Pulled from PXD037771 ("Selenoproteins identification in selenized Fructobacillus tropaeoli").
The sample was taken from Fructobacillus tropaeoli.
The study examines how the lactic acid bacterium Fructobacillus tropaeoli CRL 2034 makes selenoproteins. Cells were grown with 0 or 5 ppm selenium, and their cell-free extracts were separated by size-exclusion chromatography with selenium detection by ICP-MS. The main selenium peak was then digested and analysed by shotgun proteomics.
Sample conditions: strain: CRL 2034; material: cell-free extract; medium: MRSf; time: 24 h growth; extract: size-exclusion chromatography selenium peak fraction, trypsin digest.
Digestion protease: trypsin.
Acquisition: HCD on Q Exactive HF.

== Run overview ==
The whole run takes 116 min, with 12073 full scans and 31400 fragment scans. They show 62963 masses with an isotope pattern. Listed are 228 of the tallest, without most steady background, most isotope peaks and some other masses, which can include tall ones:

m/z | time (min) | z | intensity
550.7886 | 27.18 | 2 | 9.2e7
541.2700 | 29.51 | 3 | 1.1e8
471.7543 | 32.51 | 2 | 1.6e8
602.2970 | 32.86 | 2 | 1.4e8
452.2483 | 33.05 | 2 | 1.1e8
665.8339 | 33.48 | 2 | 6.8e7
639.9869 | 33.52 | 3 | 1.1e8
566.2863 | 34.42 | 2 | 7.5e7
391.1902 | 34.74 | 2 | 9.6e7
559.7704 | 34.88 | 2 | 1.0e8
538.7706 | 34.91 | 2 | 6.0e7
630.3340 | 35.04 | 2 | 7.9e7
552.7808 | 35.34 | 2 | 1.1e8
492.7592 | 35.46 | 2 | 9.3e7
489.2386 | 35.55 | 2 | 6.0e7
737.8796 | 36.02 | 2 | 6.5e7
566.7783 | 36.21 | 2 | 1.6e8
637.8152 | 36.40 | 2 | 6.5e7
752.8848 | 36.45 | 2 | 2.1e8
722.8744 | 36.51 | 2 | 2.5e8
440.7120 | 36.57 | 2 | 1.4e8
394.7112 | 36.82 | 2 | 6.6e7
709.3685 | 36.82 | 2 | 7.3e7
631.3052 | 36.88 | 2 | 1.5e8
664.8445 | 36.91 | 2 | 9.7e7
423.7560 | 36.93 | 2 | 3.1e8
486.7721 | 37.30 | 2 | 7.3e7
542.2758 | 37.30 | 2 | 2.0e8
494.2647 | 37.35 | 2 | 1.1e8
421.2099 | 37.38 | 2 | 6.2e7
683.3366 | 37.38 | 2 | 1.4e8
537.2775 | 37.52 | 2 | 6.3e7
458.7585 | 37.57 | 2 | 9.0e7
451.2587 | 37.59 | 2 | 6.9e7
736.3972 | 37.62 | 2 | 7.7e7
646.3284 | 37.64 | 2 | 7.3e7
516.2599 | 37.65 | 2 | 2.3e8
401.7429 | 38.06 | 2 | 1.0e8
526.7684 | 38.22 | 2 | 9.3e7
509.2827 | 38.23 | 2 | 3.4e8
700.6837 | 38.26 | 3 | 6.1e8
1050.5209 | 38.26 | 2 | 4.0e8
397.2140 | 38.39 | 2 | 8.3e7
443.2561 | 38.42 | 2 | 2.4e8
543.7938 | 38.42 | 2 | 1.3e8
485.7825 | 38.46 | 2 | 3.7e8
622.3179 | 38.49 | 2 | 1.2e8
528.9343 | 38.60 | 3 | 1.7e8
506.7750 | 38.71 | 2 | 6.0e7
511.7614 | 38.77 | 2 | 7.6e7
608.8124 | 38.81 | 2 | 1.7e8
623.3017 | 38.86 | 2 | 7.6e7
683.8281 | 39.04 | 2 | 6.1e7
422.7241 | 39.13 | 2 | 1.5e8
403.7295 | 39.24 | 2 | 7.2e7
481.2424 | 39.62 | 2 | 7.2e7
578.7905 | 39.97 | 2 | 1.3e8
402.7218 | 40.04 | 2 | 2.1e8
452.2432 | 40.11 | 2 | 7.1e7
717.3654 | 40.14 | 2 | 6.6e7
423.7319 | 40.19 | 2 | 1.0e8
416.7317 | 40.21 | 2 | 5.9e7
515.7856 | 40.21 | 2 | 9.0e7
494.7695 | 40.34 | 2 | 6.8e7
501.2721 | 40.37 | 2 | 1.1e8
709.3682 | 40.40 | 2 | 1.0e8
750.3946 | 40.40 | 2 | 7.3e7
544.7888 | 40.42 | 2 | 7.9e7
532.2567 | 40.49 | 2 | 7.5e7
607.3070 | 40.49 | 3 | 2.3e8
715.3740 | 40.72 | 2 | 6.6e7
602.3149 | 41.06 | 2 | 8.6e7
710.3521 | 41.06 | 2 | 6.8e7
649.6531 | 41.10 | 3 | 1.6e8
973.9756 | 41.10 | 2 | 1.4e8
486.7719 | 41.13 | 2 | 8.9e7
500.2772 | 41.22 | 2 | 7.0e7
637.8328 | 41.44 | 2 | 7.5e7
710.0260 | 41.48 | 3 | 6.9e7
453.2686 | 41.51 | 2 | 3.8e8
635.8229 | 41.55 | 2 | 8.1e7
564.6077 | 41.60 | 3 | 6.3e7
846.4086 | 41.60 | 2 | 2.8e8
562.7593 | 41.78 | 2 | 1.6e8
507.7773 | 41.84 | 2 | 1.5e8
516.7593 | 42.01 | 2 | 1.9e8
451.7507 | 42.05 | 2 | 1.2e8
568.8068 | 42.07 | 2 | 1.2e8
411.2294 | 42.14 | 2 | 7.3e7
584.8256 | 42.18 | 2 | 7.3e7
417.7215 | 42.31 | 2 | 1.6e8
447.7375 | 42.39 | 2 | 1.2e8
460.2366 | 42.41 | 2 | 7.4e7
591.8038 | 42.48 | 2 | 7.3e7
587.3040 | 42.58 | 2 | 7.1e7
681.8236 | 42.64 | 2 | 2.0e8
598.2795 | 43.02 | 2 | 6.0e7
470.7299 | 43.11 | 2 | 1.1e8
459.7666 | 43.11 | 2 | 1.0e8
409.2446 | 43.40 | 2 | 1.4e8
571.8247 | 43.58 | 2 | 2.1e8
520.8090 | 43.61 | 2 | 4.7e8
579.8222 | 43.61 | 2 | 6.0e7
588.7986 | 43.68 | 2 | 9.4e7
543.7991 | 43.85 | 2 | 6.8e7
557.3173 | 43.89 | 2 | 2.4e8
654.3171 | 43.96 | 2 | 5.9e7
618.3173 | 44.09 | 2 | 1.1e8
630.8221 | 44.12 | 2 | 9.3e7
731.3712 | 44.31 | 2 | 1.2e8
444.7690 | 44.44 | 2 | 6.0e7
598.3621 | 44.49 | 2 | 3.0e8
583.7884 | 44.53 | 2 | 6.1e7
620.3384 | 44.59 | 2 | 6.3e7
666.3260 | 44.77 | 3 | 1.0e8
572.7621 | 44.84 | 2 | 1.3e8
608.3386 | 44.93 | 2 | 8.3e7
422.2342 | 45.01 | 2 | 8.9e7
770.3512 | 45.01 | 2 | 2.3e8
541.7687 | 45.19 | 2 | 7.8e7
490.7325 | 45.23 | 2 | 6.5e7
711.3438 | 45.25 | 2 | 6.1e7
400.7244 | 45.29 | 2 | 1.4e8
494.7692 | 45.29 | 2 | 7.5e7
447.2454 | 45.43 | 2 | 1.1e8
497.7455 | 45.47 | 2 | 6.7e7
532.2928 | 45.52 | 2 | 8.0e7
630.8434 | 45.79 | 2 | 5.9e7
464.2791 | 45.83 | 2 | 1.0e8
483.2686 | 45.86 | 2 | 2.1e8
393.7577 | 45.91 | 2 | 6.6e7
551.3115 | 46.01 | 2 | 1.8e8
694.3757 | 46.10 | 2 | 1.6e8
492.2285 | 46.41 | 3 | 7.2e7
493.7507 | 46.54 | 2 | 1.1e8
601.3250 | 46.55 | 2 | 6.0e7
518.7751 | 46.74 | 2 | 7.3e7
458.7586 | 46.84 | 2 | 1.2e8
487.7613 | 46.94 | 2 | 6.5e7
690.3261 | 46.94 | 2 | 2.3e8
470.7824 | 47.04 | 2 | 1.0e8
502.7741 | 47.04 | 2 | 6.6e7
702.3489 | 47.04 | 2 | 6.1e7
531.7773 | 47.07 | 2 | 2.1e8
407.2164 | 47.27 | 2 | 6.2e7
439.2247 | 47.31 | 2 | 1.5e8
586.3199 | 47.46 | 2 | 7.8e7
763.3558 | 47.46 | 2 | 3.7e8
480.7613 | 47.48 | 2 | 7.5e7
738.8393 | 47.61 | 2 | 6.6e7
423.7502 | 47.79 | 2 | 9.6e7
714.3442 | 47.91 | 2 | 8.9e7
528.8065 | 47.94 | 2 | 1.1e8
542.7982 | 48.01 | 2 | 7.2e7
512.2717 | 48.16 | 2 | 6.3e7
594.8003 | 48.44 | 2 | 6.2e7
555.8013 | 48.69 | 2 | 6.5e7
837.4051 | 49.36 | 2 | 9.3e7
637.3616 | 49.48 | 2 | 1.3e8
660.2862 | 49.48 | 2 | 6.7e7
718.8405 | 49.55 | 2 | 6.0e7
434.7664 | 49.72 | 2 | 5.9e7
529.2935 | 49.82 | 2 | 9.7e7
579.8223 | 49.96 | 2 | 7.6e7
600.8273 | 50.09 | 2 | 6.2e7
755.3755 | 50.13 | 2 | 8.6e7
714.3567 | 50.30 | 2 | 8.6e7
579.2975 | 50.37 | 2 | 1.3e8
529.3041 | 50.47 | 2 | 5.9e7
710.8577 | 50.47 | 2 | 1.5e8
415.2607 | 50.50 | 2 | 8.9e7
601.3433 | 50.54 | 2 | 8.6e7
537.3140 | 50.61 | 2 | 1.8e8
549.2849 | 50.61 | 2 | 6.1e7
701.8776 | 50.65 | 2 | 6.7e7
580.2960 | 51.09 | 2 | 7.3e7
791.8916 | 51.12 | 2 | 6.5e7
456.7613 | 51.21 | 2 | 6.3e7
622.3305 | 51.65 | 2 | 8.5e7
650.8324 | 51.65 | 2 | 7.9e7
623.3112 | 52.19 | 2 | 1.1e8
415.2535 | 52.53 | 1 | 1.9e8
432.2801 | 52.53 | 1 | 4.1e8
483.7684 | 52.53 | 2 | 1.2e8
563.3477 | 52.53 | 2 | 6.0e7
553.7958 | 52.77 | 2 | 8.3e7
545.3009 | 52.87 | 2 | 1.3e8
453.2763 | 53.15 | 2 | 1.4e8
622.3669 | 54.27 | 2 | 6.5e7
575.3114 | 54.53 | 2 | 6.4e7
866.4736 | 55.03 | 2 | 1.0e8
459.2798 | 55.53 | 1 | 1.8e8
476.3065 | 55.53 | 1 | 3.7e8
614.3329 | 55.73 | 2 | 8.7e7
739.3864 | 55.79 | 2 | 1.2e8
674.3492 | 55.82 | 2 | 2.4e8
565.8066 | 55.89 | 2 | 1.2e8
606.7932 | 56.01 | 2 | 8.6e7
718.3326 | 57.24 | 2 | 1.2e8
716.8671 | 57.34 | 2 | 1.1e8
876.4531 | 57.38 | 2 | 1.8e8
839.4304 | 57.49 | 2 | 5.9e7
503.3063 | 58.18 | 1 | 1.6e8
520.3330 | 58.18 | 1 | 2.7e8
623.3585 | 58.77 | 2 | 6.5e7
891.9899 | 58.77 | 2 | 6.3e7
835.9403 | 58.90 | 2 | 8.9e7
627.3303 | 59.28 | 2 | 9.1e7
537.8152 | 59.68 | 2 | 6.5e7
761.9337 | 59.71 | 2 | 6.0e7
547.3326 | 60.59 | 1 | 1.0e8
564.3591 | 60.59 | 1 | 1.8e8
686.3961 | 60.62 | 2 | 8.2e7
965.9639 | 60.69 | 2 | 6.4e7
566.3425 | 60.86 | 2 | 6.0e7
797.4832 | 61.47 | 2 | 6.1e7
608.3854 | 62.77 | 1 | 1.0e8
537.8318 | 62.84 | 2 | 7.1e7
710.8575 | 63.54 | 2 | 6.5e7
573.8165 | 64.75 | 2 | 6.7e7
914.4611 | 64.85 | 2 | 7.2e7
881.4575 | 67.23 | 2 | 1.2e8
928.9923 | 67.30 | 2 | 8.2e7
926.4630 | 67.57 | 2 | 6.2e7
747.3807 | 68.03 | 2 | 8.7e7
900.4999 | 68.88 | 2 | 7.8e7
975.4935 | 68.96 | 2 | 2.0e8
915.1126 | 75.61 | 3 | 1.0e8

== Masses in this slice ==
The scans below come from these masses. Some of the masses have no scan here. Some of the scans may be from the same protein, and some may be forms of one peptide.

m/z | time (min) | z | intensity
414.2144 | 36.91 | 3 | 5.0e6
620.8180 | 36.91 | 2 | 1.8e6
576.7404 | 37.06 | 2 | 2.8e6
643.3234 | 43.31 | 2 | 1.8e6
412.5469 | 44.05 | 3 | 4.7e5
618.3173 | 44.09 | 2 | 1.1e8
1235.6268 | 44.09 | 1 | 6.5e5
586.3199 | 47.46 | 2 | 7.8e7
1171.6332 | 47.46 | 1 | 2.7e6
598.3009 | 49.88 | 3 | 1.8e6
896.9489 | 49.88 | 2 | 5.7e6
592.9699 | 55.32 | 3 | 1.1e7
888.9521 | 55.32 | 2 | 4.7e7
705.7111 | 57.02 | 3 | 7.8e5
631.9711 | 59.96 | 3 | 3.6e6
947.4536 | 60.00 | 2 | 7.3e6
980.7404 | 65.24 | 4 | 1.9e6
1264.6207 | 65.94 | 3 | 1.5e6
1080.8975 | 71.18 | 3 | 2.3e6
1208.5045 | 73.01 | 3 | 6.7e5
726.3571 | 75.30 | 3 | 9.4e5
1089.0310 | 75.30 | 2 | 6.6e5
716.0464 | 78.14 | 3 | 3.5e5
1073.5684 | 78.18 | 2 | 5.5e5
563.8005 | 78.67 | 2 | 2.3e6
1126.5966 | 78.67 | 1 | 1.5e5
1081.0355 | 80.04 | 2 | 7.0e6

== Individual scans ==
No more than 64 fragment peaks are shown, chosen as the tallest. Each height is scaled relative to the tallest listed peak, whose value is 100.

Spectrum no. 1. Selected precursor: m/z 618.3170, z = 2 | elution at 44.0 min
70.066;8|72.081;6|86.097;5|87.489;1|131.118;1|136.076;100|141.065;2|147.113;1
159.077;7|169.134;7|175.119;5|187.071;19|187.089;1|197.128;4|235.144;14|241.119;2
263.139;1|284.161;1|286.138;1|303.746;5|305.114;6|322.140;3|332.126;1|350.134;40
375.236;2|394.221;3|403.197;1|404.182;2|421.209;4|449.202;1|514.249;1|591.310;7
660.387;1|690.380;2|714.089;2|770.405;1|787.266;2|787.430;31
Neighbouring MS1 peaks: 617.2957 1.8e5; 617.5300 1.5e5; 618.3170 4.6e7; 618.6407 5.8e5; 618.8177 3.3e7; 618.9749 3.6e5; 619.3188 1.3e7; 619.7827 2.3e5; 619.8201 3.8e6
Sequence: GEYVPVSETVR - 99%
From: ATP synthase subunit beta (atpD, A0A3F3H0Q5)
Marked peaks: 70.07 = imm. P; 72.08 = imm. V; 136.08 = imm. Y; 159.08 = a2; 169.13 = VP-CO internal; 175.12 = y1; 187.07 = b2; 197.13 = VP internal; 235.14 = YV-CO internal; 263.14 = YV internal; 284.16 = PVS internal; 322.14 = a3; 332.13 = b3-H2O; 350.13 = b3; 375.24 = y3; 394.22 = y7²⁺; 421.21 = a4; 449.20 = b4; 514.25 = PVSET internal; 591.31 = y5; 690.38 = y6; 770.41 = y7-NH3; 787.43 = y7

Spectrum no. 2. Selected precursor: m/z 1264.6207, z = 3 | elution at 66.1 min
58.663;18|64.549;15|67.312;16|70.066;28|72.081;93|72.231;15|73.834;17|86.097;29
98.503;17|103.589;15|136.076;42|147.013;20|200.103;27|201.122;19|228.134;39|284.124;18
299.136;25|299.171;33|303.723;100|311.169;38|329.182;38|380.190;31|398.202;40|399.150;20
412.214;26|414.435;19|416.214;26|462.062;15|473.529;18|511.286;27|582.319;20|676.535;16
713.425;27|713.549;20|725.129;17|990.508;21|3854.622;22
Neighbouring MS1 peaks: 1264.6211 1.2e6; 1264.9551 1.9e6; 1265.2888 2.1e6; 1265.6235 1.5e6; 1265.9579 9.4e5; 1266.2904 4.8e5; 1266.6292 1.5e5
Sequence: GAVTSIQAVYVPADDYTDPAPATTFAHLDATTNLER - 60%
From: ATP synthase subunit beta (atpD, A0A3F3H0Q5), if the peptide is right
Marked peaks: 70.07 = imm. P; 72.08 = imm. V; 86.10 = imm. L/I; 136.08 = imm. Y; 200.10 = QA internal; 201.12 = VT internal; 228.13 = b3; 284.12 = PAD internal; 299.17 = QAV internal; 311.17 = b4-H2O; 329.18 = b4; 398.20 = b5-H2O; 399.15 = PADD internal; 416.21 = b5; 511.29 = b6-H2O; 990.51 = b10

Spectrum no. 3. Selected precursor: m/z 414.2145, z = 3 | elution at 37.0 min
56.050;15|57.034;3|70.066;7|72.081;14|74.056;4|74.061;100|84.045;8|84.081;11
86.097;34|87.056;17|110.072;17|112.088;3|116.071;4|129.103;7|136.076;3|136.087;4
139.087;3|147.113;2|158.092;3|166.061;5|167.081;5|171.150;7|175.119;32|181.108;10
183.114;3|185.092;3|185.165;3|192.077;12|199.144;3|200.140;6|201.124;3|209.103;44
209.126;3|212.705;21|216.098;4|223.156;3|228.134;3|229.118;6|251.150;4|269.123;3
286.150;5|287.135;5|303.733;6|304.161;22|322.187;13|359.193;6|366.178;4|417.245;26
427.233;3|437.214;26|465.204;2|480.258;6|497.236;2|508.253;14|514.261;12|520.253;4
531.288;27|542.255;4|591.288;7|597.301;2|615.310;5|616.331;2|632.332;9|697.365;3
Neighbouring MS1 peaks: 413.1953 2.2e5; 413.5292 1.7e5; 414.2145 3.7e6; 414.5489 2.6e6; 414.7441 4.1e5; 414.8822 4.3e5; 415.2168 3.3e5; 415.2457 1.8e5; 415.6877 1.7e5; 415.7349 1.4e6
Sequence: AHLDATTNLER - 99%
From: ATP synthase subunit beta (atpD, A0A3F3H0Q5)
Marked peaks: 74.06 = imm. T; 84.05 = imm. E-H2O; 86.10 = imm. L/I; 87.06 = imm. N; 110.07 = imm. H; 112.09 = imm. R-NH3; 158.09 = y1-NH3; 175.12 = y1; 181.11 = a2; 200.14 = NL-CO internal; 201.12 = LD-CO internal; 209.10 = b2; 209.13 = y3²⁺; 216.10 = TN internal; 223.16 = HL-CO internal; 228.13 = NL internal; 229.12 = LD internal; 251.15 = HL internal; 286.15 = y2-H2O; 287.14 = y2-NH3; 304.16 = y2; 322.19 = b3; 366.18 = HLD internal; 417.25 = y3; 437.21 = b4; 480.26 = a5; 508.25 = b5; 514.26 = y4-NH3; 531.29 = y4; 591.29 = b6-H2O; 615.31 = y5-NH3; 632.33 = y5

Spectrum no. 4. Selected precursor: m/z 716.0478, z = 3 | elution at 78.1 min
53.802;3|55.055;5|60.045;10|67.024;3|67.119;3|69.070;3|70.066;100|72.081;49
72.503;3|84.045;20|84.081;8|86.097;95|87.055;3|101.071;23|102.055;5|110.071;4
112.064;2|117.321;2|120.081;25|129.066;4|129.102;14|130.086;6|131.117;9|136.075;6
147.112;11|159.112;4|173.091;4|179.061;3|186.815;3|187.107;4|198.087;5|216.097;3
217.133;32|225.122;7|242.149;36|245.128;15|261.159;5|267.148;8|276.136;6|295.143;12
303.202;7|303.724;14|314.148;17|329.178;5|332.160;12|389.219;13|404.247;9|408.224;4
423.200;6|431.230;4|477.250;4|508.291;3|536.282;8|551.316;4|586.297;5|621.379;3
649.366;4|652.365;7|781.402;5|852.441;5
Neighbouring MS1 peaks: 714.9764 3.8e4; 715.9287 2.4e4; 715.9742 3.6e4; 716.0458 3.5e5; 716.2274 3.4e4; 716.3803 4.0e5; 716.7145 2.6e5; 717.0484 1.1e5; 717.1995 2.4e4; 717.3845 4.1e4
Sequence: IQFFLSQPFSVAETFTGVK - 99%
From: ATP synthase subunit beta (atpD, A0A3F3H0Q5)
Marked peaks: 60.05 = imm. S; 70.07 = imm. P; 72.08 = imm. V; 84.05 = imm. E-H2O; 84.08 = imm. K-NH3; 86.10 = imm. L/I; 101.07 = imm. Q; 102.06 = imm. E; 120.08 = imm. F; 129.10 = y1-H2O; 130.09 = y1-NH3; 147.11 = y1; 159.11 = SV-CO internal; 187.11 = SV internal; 198.09 = SQ-H2O internal; 216.10 = SQ internal; 217.13 = PF-CO internal; 225.12 = b2-NH3; 242.15 = b2; 245.13 = PF internal; 261.16 = FL internal; 267.15 = FF-CO internal; 276.14 = QF internal; 295.14 = FF internal; 303.20 = y3; 314.15 = PFS-H2O internal; 329.18 = LSQ internal; 332.16 = PFS internal; 389.22 = b3; 404.25 = y4; 408.22 = FFL internal; 423.20 = QFF internal; 431.23 = PFSV internal; 508.29 = a4; 536.28 = b4; 551.32 = y5; 649.37 = b5; 652.37 = y6; 781.40 = y7; 852.44 = y8

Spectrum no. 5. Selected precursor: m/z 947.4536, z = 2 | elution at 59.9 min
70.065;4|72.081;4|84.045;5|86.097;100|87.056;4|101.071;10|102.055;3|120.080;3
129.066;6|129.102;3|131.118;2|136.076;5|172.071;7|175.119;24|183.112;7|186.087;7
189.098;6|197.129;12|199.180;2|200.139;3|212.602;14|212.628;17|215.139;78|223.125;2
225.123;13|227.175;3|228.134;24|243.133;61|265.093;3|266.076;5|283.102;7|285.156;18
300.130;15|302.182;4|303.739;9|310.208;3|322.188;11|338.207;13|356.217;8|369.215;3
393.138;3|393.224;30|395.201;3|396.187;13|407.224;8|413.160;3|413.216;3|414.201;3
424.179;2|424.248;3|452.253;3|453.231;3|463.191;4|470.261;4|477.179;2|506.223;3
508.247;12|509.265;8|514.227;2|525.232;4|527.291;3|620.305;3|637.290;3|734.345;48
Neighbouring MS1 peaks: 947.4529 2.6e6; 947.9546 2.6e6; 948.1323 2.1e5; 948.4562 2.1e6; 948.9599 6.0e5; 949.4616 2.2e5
Sequence: EILNGQYDNLPEDAFR - 99%
From: ATP synthase subunit beta (atpD, A0A3F3H0Q5)
Marked peaks: 70.07 = imm. P; 84.05 = imm. E-H2O; 86.10 = imm. L/I; 87.06 = imm. N; 101.07 = imm. Q; 102.06 = a1; 120.08 = imm. F; 136.08 = imm. Y; 172.07 = NG internal; 175.12 = y1; 186.09 = GQ internal; 199.18 = IL-CO internal; 200.14 = LN-CO internal; 215.14 = a2; 225.12 = b2-H2O; 227.18 = IL internal; 228.13 = LN internal; 243.13 = b2; 285.16 = LNG internal; 300.13 = NGQ internal; 322.19 = y2; 338.21 = b3-H2O; 356.22 = b3; 393.14 = YDN internal; 393.22 = y3; 413.22 = LNGQ internal; 452.25 = b4-H2O; 453.23 = b4-NH3; 463.19 = NGQY internal; 470.26 = b4; 506.22 = YDNL internal; 508.25 = y4; 509.27 = b5-H2O; 637.29 = y5; 734.35 = y6

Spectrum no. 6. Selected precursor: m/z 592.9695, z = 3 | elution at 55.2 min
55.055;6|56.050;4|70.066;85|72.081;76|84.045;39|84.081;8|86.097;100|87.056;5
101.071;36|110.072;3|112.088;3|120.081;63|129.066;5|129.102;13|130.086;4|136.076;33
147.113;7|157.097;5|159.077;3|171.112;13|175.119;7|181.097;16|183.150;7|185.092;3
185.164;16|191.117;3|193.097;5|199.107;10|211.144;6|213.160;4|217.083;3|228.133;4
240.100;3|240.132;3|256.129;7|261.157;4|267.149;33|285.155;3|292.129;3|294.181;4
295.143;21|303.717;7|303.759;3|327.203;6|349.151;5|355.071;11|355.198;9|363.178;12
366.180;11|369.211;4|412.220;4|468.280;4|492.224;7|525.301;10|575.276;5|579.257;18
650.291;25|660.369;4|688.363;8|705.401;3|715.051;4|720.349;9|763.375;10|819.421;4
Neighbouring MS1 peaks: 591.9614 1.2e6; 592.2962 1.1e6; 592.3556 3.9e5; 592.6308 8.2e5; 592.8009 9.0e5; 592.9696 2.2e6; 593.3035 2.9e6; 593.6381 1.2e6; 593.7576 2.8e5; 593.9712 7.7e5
Sequence: IPSAVGYQPTLASEMGR - 99%
From: ATP synthase subunit beta (atpD, A0A3F3H0Q5)
Marked peaks: 70.07 = imm. P; 72.08 = imm. V; 84.05 = imm. E-H2O; 86.10 = imm. L/I; 101.07 = imm. Q; 112.09 = imm. R-NH3; 129.10 = VG-CO internal; 136.08 = imm. Y; 157.10 = VG internal; 159.08 = SA internal; 171.11 = AV internal; 175.12 = y1; 181.10 = PT-H2O internal; 183.15 = a2; 185.09 = PS internal; 199.11 = PT internal; 211.14 = b2; 217.08 = SE internal; 228.13 = AVG internal; 256.13 = PSA internal; 292.13 = YQ internal; 349.15 = GYQ internal; 355.20 = PSAV internal; 363.18 = y3; 369.21 = b4; 412.22 = PSAVG internal; 468.28 = b5; 492.22 = y4; 525.30 = b6; 579.26 = y5; 650.29 = y6; 660.37 = a7; 688.36 = b7; 763.38 = y7

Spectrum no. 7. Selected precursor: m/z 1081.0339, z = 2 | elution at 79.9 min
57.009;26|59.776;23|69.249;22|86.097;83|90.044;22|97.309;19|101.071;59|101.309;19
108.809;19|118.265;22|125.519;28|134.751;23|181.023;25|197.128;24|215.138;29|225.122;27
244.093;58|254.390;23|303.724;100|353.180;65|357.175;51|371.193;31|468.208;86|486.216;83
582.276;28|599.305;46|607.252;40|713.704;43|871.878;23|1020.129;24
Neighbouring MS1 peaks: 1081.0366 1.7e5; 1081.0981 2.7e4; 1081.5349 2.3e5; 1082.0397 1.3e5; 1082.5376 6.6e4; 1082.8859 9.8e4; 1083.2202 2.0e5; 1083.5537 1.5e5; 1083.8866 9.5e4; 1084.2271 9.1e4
Sequence: ELQDIIAILGMDELSDEEK - 60%
From: ATP synthase subunit beta (atpD, A0A3F3H0Q5), if the peptide is right
Marked peaks: 86.10 = imm. L/I; 101.07 = imm. Q; 215.14 = a2; 225.12 = b2-H2O; 244.09 = QD internal; 353.18 = b3-H2O; 357.18 = LQD internal; 371.19 = b3; 468.21 = b4-H2O; 486.22 = b4; 582.28 = b5-NH3; 599.31 = b5; 607.25 = y5

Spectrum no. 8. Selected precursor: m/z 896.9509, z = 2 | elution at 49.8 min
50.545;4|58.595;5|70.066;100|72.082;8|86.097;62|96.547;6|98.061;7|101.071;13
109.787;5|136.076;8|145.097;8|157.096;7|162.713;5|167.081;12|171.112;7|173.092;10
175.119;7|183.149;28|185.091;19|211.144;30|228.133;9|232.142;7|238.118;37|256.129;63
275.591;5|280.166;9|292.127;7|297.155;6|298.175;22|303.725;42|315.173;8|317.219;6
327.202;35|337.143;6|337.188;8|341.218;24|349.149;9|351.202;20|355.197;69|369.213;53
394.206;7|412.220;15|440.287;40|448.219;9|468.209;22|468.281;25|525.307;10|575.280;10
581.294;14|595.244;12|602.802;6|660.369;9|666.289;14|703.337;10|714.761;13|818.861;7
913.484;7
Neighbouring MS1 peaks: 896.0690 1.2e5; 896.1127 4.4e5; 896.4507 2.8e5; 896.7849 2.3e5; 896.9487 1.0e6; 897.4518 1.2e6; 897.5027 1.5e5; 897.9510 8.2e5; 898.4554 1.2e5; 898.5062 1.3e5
Against scan 6, the neutral mass is about 16.00 Da heavier. Shared peaks include scan 6's b2, b4, b5, b6 and y1. Shifted by that mass: scan 6's y5 to 595.24, y6 to 666.29.
Sequence: IPSAVGYQPTLASEM[Oxidation]GR - 99%
From: ATP synthase subunit beta (atpD, A0A3F3H0Q5)
Marked peaks: 70.07 = imm. P; 72.08 = imm. V; 86.10 = imm. L/I; 101.07 = imm. Q; 136.08 = imm. Y; 157.10 = VG internal; 167.08 = PS-H2O internal; 171.11 = AV internal; 175.12 = y1; 183.15 = a2; 185.09 = PS internal; 211.14 = b2; 228.13 = AVG internal; 232.14 = y2; 238.12 = PSA-H2O internal; 256.13 = PSA internal; 280.17 = b3-H2O; 292.13 = YQ internal; 298.18 = b3; 341.22 = a4; 349.15 = GYQ internal; 351.20 = b4-H2O; 355.20 = PSAV internal; 369.21 = b4; 412.22 = PSAVG internal; 440.29 = a5; 448.22 = VGYQ internal; 468.28 = b5; 525.31 = b6; 575.28 = PSAVGY internal; 595.24 = y5; 666.29 = y6; 913.48 = b9

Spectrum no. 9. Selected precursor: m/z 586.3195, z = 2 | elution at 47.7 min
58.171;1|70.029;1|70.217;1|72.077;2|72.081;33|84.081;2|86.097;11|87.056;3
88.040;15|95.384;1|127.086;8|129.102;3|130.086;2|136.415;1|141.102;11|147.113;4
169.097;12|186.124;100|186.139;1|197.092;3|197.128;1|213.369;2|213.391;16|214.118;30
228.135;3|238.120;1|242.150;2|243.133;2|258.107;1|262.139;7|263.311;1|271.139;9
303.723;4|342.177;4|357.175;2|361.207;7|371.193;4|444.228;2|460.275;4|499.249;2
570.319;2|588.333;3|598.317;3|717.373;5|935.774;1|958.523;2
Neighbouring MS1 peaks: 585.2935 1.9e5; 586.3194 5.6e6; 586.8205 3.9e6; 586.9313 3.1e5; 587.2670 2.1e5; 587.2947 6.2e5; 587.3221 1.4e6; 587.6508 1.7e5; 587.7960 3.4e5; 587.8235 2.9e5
Sequence: NVGAIEQVVDK - 99%
From: ATP synthase subunit beta (atpD, A0A3F3H0Q5)
Marked peaks: 72.08 = imm. V; 84.08 = imm. K-NH3; 86.10 = imm. L/I; 87.06 = a1; 88.04 = imm. D; 129.10 = y1-H2O; 130.09 = y1-NH3; 147.11 = y1; 186.12 = a2; 197.09 = b2-NH3; 214.12 = b2; 228.14 = QV internal; 242.15 = GAI internal; 243.13 = IE internal; 258.11 = EQ internal; 262.14 = y2; 271.14 = b3; 342.18 = b4; 357.18 = EQV internal; 361.21 = y3; 371.19 = IEQ internal; 460.28 = y4; 570.32 = y5-H2O; 588.33 = y5; 717.37 = y6; 958.52 = y9

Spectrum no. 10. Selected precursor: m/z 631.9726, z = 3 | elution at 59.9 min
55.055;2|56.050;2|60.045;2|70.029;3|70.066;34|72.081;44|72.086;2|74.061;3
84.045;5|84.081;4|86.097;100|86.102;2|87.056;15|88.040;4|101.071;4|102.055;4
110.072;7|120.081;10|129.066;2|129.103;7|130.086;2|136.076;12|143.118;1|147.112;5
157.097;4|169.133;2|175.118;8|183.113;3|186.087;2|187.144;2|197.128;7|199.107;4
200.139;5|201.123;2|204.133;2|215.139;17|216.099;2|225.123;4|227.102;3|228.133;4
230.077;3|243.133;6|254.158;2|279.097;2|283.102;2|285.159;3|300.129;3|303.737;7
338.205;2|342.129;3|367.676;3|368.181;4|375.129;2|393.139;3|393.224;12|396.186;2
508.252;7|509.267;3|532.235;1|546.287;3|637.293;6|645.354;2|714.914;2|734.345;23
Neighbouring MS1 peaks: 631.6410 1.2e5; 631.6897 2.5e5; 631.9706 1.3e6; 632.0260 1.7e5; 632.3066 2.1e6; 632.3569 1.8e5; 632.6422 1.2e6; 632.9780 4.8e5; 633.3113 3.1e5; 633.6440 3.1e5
The same neutral mass as scan 5, at another charge and at about the same time. Shared peaks include that scan's b2, y1, y3, y4, y5 and y6.
Sequence: EILNGQYDNLPEDAFR - 90%
From: ATP synthase subunit beta (atpD, A0A3F3H0Q5)
Marked peaks: 70.07 = imm. P; 84.05 = imm. E-H2O; 86.10 = imm. L/I; 87.06 = imm. N; 88.04 = imm. D; 101.07 = imm. Q; 102.06 = a1; 120.08 = imm. F; 136.08 = imm. Y; 175.12 = y1; 186.09 = GQ internal; 199.11 = PE-CO internal; 200.14 = LN-CO internal; 215.14 = a2; 225.12 = b2-H2O; 227.10 = PE internal; 228.13 = LN internal; 230.08 = DN internal; 243.13 = b2; 279.10 = YD internal; 300.13 = NGQ internal; 338.21 = b3-H2O; 342.13 = PED internal; 367.68 = y6²⁺; 393.14 = YDN internal; 393.22 = y3; 508.25 = y4; 509.27 = b5-H2O; 637.29 = y5; 734.35 = y6

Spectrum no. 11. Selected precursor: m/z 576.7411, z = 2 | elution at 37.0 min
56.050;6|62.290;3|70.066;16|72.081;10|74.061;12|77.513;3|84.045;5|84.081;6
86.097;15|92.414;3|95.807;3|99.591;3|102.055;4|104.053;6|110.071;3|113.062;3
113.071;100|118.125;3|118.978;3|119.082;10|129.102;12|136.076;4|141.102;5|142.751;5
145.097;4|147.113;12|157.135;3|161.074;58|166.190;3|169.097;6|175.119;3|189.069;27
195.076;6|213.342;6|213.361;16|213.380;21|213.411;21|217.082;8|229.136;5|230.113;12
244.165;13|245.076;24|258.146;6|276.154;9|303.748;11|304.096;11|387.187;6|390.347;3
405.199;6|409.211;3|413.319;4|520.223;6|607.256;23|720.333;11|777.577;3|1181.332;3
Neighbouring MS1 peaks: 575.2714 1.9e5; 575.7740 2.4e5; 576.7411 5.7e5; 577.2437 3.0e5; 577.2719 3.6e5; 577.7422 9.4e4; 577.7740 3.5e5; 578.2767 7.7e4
Sequence: GMDELSDEEK - 99%
From: ATP synthase subunit beta (atpD, A0A3F3H0Q5)
Marked peaks: 84.05 = imm. E-H2O; 84.08 = imm. K-NH3; 86.10 = imm. L/I; 102.06 = imm. E; 104.05 = imm. M; 129.10 = y1-H2O; 147.11 = y1; 161.07 = a2; 189.07 = b2; 258.15 = y2-H2O; 276.15 = y2; 304.10 = b3; 387.19 = y3-H2O; 405.20 = y3; 520.22 = y4; 607.26 = y5; 720.33 = y6

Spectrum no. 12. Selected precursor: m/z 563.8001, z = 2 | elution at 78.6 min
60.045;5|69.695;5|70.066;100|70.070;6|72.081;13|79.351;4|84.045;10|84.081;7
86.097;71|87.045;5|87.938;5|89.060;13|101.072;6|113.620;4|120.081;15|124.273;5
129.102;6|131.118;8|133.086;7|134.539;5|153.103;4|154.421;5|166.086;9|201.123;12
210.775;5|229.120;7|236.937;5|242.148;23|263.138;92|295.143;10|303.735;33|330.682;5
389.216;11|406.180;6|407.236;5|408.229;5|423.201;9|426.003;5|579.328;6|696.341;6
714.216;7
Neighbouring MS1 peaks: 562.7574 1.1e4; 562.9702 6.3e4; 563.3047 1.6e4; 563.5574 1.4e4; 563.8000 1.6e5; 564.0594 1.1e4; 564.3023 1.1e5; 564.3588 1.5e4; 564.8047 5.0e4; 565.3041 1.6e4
Sequence: IQFFLSQPF - 95%
From: ATP synthase subunit beta (atpD, A0A3F3H0Q5)
Marked peaks: 60.05 = imm. S; 70.07 = imm. P; 84.05 = imm. Q-NH3; 86.10 = imm. L/I; 101.07 = imm. Q; 120.08 = imm. F; 166.09 = y1; 201.12 = LS internal; 242.15 = b2; 263.14 = y2; 295.14 = FF internal; 389.22 = b3; 408.23 = FFL internal; 423.20 = QFF internal

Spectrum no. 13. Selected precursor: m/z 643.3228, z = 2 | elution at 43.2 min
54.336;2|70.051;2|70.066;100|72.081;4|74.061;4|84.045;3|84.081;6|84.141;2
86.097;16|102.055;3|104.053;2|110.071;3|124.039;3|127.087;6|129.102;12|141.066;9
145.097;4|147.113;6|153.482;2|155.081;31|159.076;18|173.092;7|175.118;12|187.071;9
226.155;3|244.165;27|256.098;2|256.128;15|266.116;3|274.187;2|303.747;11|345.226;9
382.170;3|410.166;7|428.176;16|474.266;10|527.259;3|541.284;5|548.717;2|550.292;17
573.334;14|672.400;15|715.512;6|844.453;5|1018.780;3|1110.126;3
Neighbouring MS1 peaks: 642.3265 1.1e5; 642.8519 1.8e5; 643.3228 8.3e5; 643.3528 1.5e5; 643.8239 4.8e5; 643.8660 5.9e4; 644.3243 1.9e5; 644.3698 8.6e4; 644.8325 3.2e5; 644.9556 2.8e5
Sequence: GEPGTGDVVEAVR - 99%
From: Pyridoxal 5'-phosphate synthase subunit PdxS (pdxS, A0A3F3H112)
Marked peaks: 70.07 = imm. P; 72.08 = imm. V; 74.06 = imm. T; 84.05 = imm. E-H2O; 102.06 = imm. E; 127.09 = PG-CO internal; 155.08 = PG internal; 159.08 = a2; 175.12 = y1; 187.07 = b2; 256.13 = a3; 266.12 = b3-H2O; 274.19 = y2; 345.23 = y3; 428.18 = PGTGD internal; 474.27 = y4; 541.28 = y11-H2O²⁺; 550.29 = y11²⁺; 573.33 = y5; 672.40 = y6; 844.45 = y8

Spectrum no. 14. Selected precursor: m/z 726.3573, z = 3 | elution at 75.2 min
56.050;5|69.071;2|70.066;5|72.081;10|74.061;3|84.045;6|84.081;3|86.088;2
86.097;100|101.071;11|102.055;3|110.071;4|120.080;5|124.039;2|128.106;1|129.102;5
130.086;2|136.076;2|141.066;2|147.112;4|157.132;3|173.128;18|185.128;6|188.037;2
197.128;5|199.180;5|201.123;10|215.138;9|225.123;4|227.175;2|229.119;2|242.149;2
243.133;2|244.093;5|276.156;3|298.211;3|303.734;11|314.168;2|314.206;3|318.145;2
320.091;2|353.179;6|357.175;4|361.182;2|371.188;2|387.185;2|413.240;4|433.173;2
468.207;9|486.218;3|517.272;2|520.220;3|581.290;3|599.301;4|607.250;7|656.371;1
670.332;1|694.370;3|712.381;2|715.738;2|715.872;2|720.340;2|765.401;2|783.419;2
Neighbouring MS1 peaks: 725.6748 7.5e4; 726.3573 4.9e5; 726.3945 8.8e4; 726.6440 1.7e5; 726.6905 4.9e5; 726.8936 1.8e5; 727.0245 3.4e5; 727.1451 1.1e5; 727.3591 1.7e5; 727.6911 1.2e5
Compared with scan 11, the neutral mass is about 1024.58 Da heavier. Shared peaks include that scan's y1, y2, y4, y5 and y6.
Sequence: ELQDIIAILGM[Oxidation]DELSDEEK - 99%
From: ATP synthase subunit beta (atpD, A0A3F3H0Q5)
Marked peaks: 74.06 = y1²⁺; 84.05 = imm. E-H2O; 84.08 = imm. K-NH3; 86.10 = imm. L/I; 101.07 = imm. Q; 102.06 = a1; 129.10 = y1-H2O; 130.09 = y1-NH3; 147.11 = y1; 157.13 = IA-CO internal; 173.13 = LS-CO internal; 185.13 = IA internal; 199.18 = II-CO internal; 201.12 = LS internal; 215.14 = a2; 225.12 = b2-H2O; 227.18 = II internal; 229.12 = DI internal; 242.15 = LQ internal; 243.13 = b2; 244.09 = QD internal; 276.16 = y2; 298.21 = IIA internal; 318.15 = LGM[Oxidation] internal; 320.09 = GM[Oxidation]D internal; 353.18 = b3-H2O; 357.18 = LQD internal; 371.19 = b3; 387.19 = y3-H2O; 413.24 = DIIA internal; 433.17 = LGM[Oxidation]D internal; 468.21 = b4-H2O; 486.22 = b4; 520.22 = y4; 581.29 = b5-H2O; 599.30 = b5; 607.25 = y5; 694.37 = b6-H2O; 712.38 = b6; 720.34 = y6; 765.40 = b7-H2O; 783.42 = b7

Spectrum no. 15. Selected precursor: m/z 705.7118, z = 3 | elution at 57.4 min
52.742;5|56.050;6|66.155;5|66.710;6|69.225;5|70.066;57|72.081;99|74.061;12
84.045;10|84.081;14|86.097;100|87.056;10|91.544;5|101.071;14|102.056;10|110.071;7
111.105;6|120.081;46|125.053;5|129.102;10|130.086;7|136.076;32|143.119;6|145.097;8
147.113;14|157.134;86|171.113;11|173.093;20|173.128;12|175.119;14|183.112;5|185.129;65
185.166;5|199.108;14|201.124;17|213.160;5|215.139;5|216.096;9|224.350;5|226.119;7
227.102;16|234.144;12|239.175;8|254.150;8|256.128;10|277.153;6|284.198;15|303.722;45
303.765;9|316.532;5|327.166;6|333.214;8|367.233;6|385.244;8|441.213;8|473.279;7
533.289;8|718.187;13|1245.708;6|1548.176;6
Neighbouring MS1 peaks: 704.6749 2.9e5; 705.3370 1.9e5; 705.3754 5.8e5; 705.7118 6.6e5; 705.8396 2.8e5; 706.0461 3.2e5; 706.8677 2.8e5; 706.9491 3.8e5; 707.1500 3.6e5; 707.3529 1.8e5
Sequence: AIVTATANPTDYHLIAEVSK via the M+1 peak - 85%
From: Pyridoxal 5'-phosphate synthase subunit PdxS (pdxS, A0A3F3H112)
Marked peaks: 70.07 = imm. P; 72.08 = imm. V; 74.06 = y1²⁺; 84.05 = imm. E-H2O; 84.08 = imm. K-NH3; 86.10 = imm. L/I; 87.06 = imm. N; 102.06 = imm. E; 110.07 = imm. H; 129.10 = y1-H2O; 130.09 = y1-NH3; 136.08 = imm. Y; 145.10 = TA-CO internal; 147.11 = y1; 157.13 = a2; 171.11 = PT-CO internal; 173.09 = TA internal; 173.13 = VT-CO internal; 183.11 = VT-H2O internal; 185.13 = b2; 185.17 = IV-CO internal; 199.11 = PT internal; 201.12 = VT internal; 213.16 = IV internal; 234.14 = y2; 284.20 = b3; 333.21 = y3; 367.23 = b4-H2O; 385.24 = b4; 533.29 = y5

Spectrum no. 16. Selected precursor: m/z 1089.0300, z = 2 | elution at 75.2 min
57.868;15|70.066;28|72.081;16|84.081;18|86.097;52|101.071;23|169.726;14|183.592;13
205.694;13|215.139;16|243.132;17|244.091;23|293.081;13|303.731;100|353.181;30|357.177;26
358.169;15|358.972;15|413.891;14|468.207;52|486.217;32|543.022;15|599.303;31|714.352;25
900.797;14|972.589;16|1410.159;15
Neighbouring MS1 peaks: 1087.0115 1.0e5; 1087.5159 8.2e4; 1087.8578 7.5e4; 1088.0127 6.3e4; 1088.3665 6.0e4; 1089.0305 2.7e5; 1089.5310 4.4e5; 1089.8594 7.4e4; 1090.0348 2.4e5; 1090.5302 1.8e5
Same neutral mass as scan 14, at another charge and at about the same time. Shared peaks include scan 14's b2, b4 and b5.
Sequence: ELQDIIAILGM[Oxidation]DELSDEEK - 60%
From: ATP synthase subunit beta (atpD, A0A3F3H0Q5), if the peptide is right
Marked peaks: 84.08 = imm. K-NH3; 86.10 = imm. L/I; 101.07 = imm. Q; 215.14 = a2; 243.13 = b2; 353.18 = b3-H2O; 357.18 = LQD internal; 468.21 = b4-H2O; 486.22 = b4; 599.30 = b5

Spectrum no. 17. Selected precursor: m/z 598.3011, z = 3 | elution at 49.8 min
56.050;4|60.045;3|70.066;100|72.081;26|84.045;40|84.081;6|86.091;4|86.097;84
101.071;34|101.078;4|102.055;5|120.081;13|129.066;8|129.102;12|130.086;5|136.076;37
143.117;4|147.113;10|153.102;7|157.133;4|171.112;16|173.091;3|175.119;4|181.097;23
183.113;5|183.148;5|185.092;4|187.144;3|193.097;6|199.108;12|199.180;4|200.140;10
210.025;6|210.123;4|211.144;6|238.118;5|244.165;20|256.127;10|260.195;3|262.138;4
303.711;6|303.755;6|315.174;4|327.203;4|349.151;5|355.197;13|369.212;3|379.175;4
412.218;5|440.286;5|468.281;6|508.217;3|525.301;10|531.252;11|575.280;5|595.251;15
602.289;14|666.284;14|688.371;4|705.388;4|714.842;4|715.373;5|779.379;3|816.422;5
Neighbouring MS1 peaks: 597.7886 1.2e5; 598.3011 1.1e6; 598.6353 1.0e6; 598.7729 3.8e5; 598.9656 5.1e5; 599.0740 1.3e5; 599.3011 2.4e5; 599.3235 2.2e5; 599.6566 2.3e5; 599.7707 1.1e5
Same neutral mass as scan 8, at another charge and at about the same time. Recurring here: that scan's b2, b4, b5, b6, y1, y5 and y6.
Sequence: IPSAVGYQPTLASEM[Oxidation]GR - 99%
From: ATP synthase subunit beta (atpD, A0A3F3H0Q5)
Marked peaks: 60.05 = imm. S; 70.07 = imm. P; 72.08 = imm. V; 84.05 = imm. E-H2O; 86.10 = imm. L/I; 101.07 = imm. Q; 102.06 = imm. E; 136.08 = imm. Y; 143.12 = AV-CO internal; 171.11 = AV internal; 175.12 = y1; 181.10 = PT-H2O internal; 183.15 = a2; 185.09 = PS internal; 199.11 = PT internal; 211.14 = b2; 238.12 = PSA-H2O internal; 256.13 = PSA internal; 349.15 = GYQ internal; 355.20 = PSAV internal; 369.21 = b4; 379.18 = y3; 412.22 = PSAVG internal; 440.29 = a5; 468.28 = b5; 508.22 = y4; 525.30 = b6; 531.25 = y5-CH4SO; 575.28 = PSAVGY internal; 595.25 = y5; 602.29 = y6-CH4SO; 666.28 = y6; 688.37 = b7; 715.37 = y7-CH4SO; 779.38 = y7; 816.42 = b8

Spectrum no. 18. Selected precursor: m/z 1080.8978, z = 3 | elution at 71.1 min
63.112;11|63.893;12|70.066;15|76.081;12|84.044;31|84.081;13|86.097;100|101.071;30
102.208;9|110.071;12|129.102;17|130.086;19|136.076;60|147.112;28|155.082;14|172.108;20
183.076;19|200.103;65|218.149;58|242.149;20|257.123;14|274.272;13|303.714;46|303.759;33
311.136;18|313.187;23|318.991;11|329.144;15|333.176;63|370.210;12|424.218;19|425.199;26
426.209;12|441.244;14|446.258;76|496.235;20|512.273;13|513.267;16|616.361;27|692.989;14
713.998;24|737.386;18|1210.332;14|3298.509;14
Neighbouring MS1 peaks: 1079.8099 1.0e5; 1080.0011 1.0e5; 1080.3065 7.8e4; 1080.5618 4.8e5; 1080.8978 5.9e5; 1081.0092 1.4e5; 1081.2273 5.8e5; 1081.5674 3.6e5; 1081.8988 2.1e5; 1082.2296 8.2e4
Sequence: no confident match

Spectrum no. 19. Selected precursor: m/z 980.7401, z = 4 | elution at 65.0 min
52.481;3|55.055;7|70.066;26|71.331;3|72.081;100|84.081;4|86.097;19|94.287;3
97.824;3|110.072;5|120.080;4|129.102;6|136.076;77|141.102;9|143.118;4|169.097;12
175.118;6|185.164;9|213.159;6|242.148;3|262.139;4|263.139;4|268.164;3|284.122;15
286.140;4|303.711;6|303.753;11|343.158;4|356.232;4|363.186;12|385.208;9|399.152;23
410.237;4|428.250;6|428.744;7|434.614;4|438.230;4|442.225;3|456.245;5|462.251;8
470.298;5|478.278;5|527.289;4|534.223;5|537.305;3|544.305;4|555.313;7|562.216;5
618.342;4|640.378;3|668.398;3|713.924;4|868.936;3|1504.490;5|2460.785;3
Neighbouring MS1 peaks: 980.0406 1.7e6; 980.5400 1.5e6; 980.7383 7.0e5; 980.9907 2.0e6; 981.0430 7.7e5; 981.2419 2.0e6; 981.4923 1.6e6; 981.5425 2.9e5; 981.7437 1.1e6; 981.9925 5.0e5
Sequence: KGAVTSIQAVYVPADDYTDPAPATTFAHLDATTNLER - 60%
From: ATP synthase subunit beta (atpD, A0A3F3H0Q5), if the peptide is right
Marked peaks: 70.07 = imm. P; 72.08 = imm. V; 84.08 = imm. K-NH3; 86.10 = imm. L/I; 110.07 = imm. H; 120.08 = imm. F; 136.08 = imm. Y; 169.10 = b2-NH3; 175.12 = y1; 242.15 = IQ internal; 263.14 = VY internal; 268.16 = VPA internal; 284.12 = PAD internal; 428.74 = b9²⁺; 438.23 = PAPAT internal; 478.28 = b10²⁺; 544.31 = b6

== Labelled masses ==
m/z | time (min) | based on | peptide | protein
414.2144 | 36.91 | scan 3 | AHLDATTNLER | atpD
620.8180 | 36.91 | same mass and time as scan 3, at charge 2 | AHLDATTNLER | atpD
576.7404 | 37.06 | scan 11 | GMDELSDEEK | atpD
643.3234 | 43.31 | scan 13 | GEPGTGDVVEAVR | pdxS
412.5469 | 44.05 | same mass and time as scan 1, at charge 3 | GEYVPVSETVR | atpD
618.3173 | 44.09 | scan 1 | GEYVPVSETVR | atpD
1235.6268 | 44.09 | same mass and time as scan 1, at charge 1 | GEYVPVSETVR | atpD
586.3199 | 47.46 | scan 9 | NVGAIEQVVDK | atpD
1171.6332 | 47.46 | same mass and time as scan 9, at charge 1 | NVGAIEQVVDK | atpD
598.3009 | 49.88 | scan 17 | IPSAVGYQPTLASEM[Oxidation]GR | atpD
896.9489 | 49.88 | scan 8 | IPSAVGYQPTLASEM[Oxidation]GR | atpD
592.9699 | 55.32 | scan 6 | IPSAVGYQPTLASEMGR | atpD
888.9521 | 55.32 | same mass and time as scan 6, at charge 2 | IPSAVGYQPTLASEMGR | atpD
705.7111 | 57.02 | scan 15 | AIVTATANPTDYHLIAEVSK via the M+1 peak | pdxS
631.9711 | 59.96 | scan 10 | EILNGQYDNLPEDAFR | atpD
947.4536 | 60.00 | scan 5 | EILNGQYDNLPEDAFR | atpD
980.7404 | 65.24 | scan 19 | KGAVTSIQAVYVPADDYTDPAPATTFAHLDATTNLER (uncertain) | atpD, if the peptide is right
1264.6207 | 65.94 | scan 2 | GAVTSIQAVYVPADDYTDPAPATTFAHLDATTNLER (uncertain) | atpD, if the peptide is right
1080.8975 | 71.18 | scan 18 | unassigned | -
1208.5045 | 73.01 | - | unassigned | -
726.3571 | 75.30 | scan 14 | ELQDIIAILGM[Oxidation]DELSDEEK | atpD
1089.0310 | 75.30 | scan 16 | ELQDIIAILGM[Oxidation]DELSDEEK (uncertain) | atpD, if the peptide is right
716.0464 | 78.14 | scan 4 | IQFFLSQPFSVAETFTGVK | atpD
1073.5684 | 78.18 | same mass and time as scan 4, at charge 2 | IQFFLSQPFSVAETFTGVK | atpD
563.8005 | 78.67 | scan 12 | IQFFLSQPF | atpD
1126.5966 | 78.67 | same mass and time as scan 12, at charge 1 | IQFFLSQPF | atpD
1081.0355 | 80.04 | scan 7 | ELQDIIAILGMDELSDEEK (uncertain) | atpD, if the peptide is right

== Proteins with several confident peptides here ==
- Scans 1, 3, 4, 5, 6, 8, 9, 10, 11, 12, 14 and 17: 9 peptides of ATP synthase subunit beta (atpD, A0A3F3H0Q5). These scans cover residues 266-282, 318-328, 374-392, 401-430 and 434-460 of its 466 residues. Scans 2, 7, 16 and 19 may belong here too.
- Scans 13 and 15: 2 peptides of Pyridoxal 5'-phosphate synthase subunit PdxS (pdxS, A0A3F3H112). These scans cover residues 150-162 and 250-269 of its 294 residues.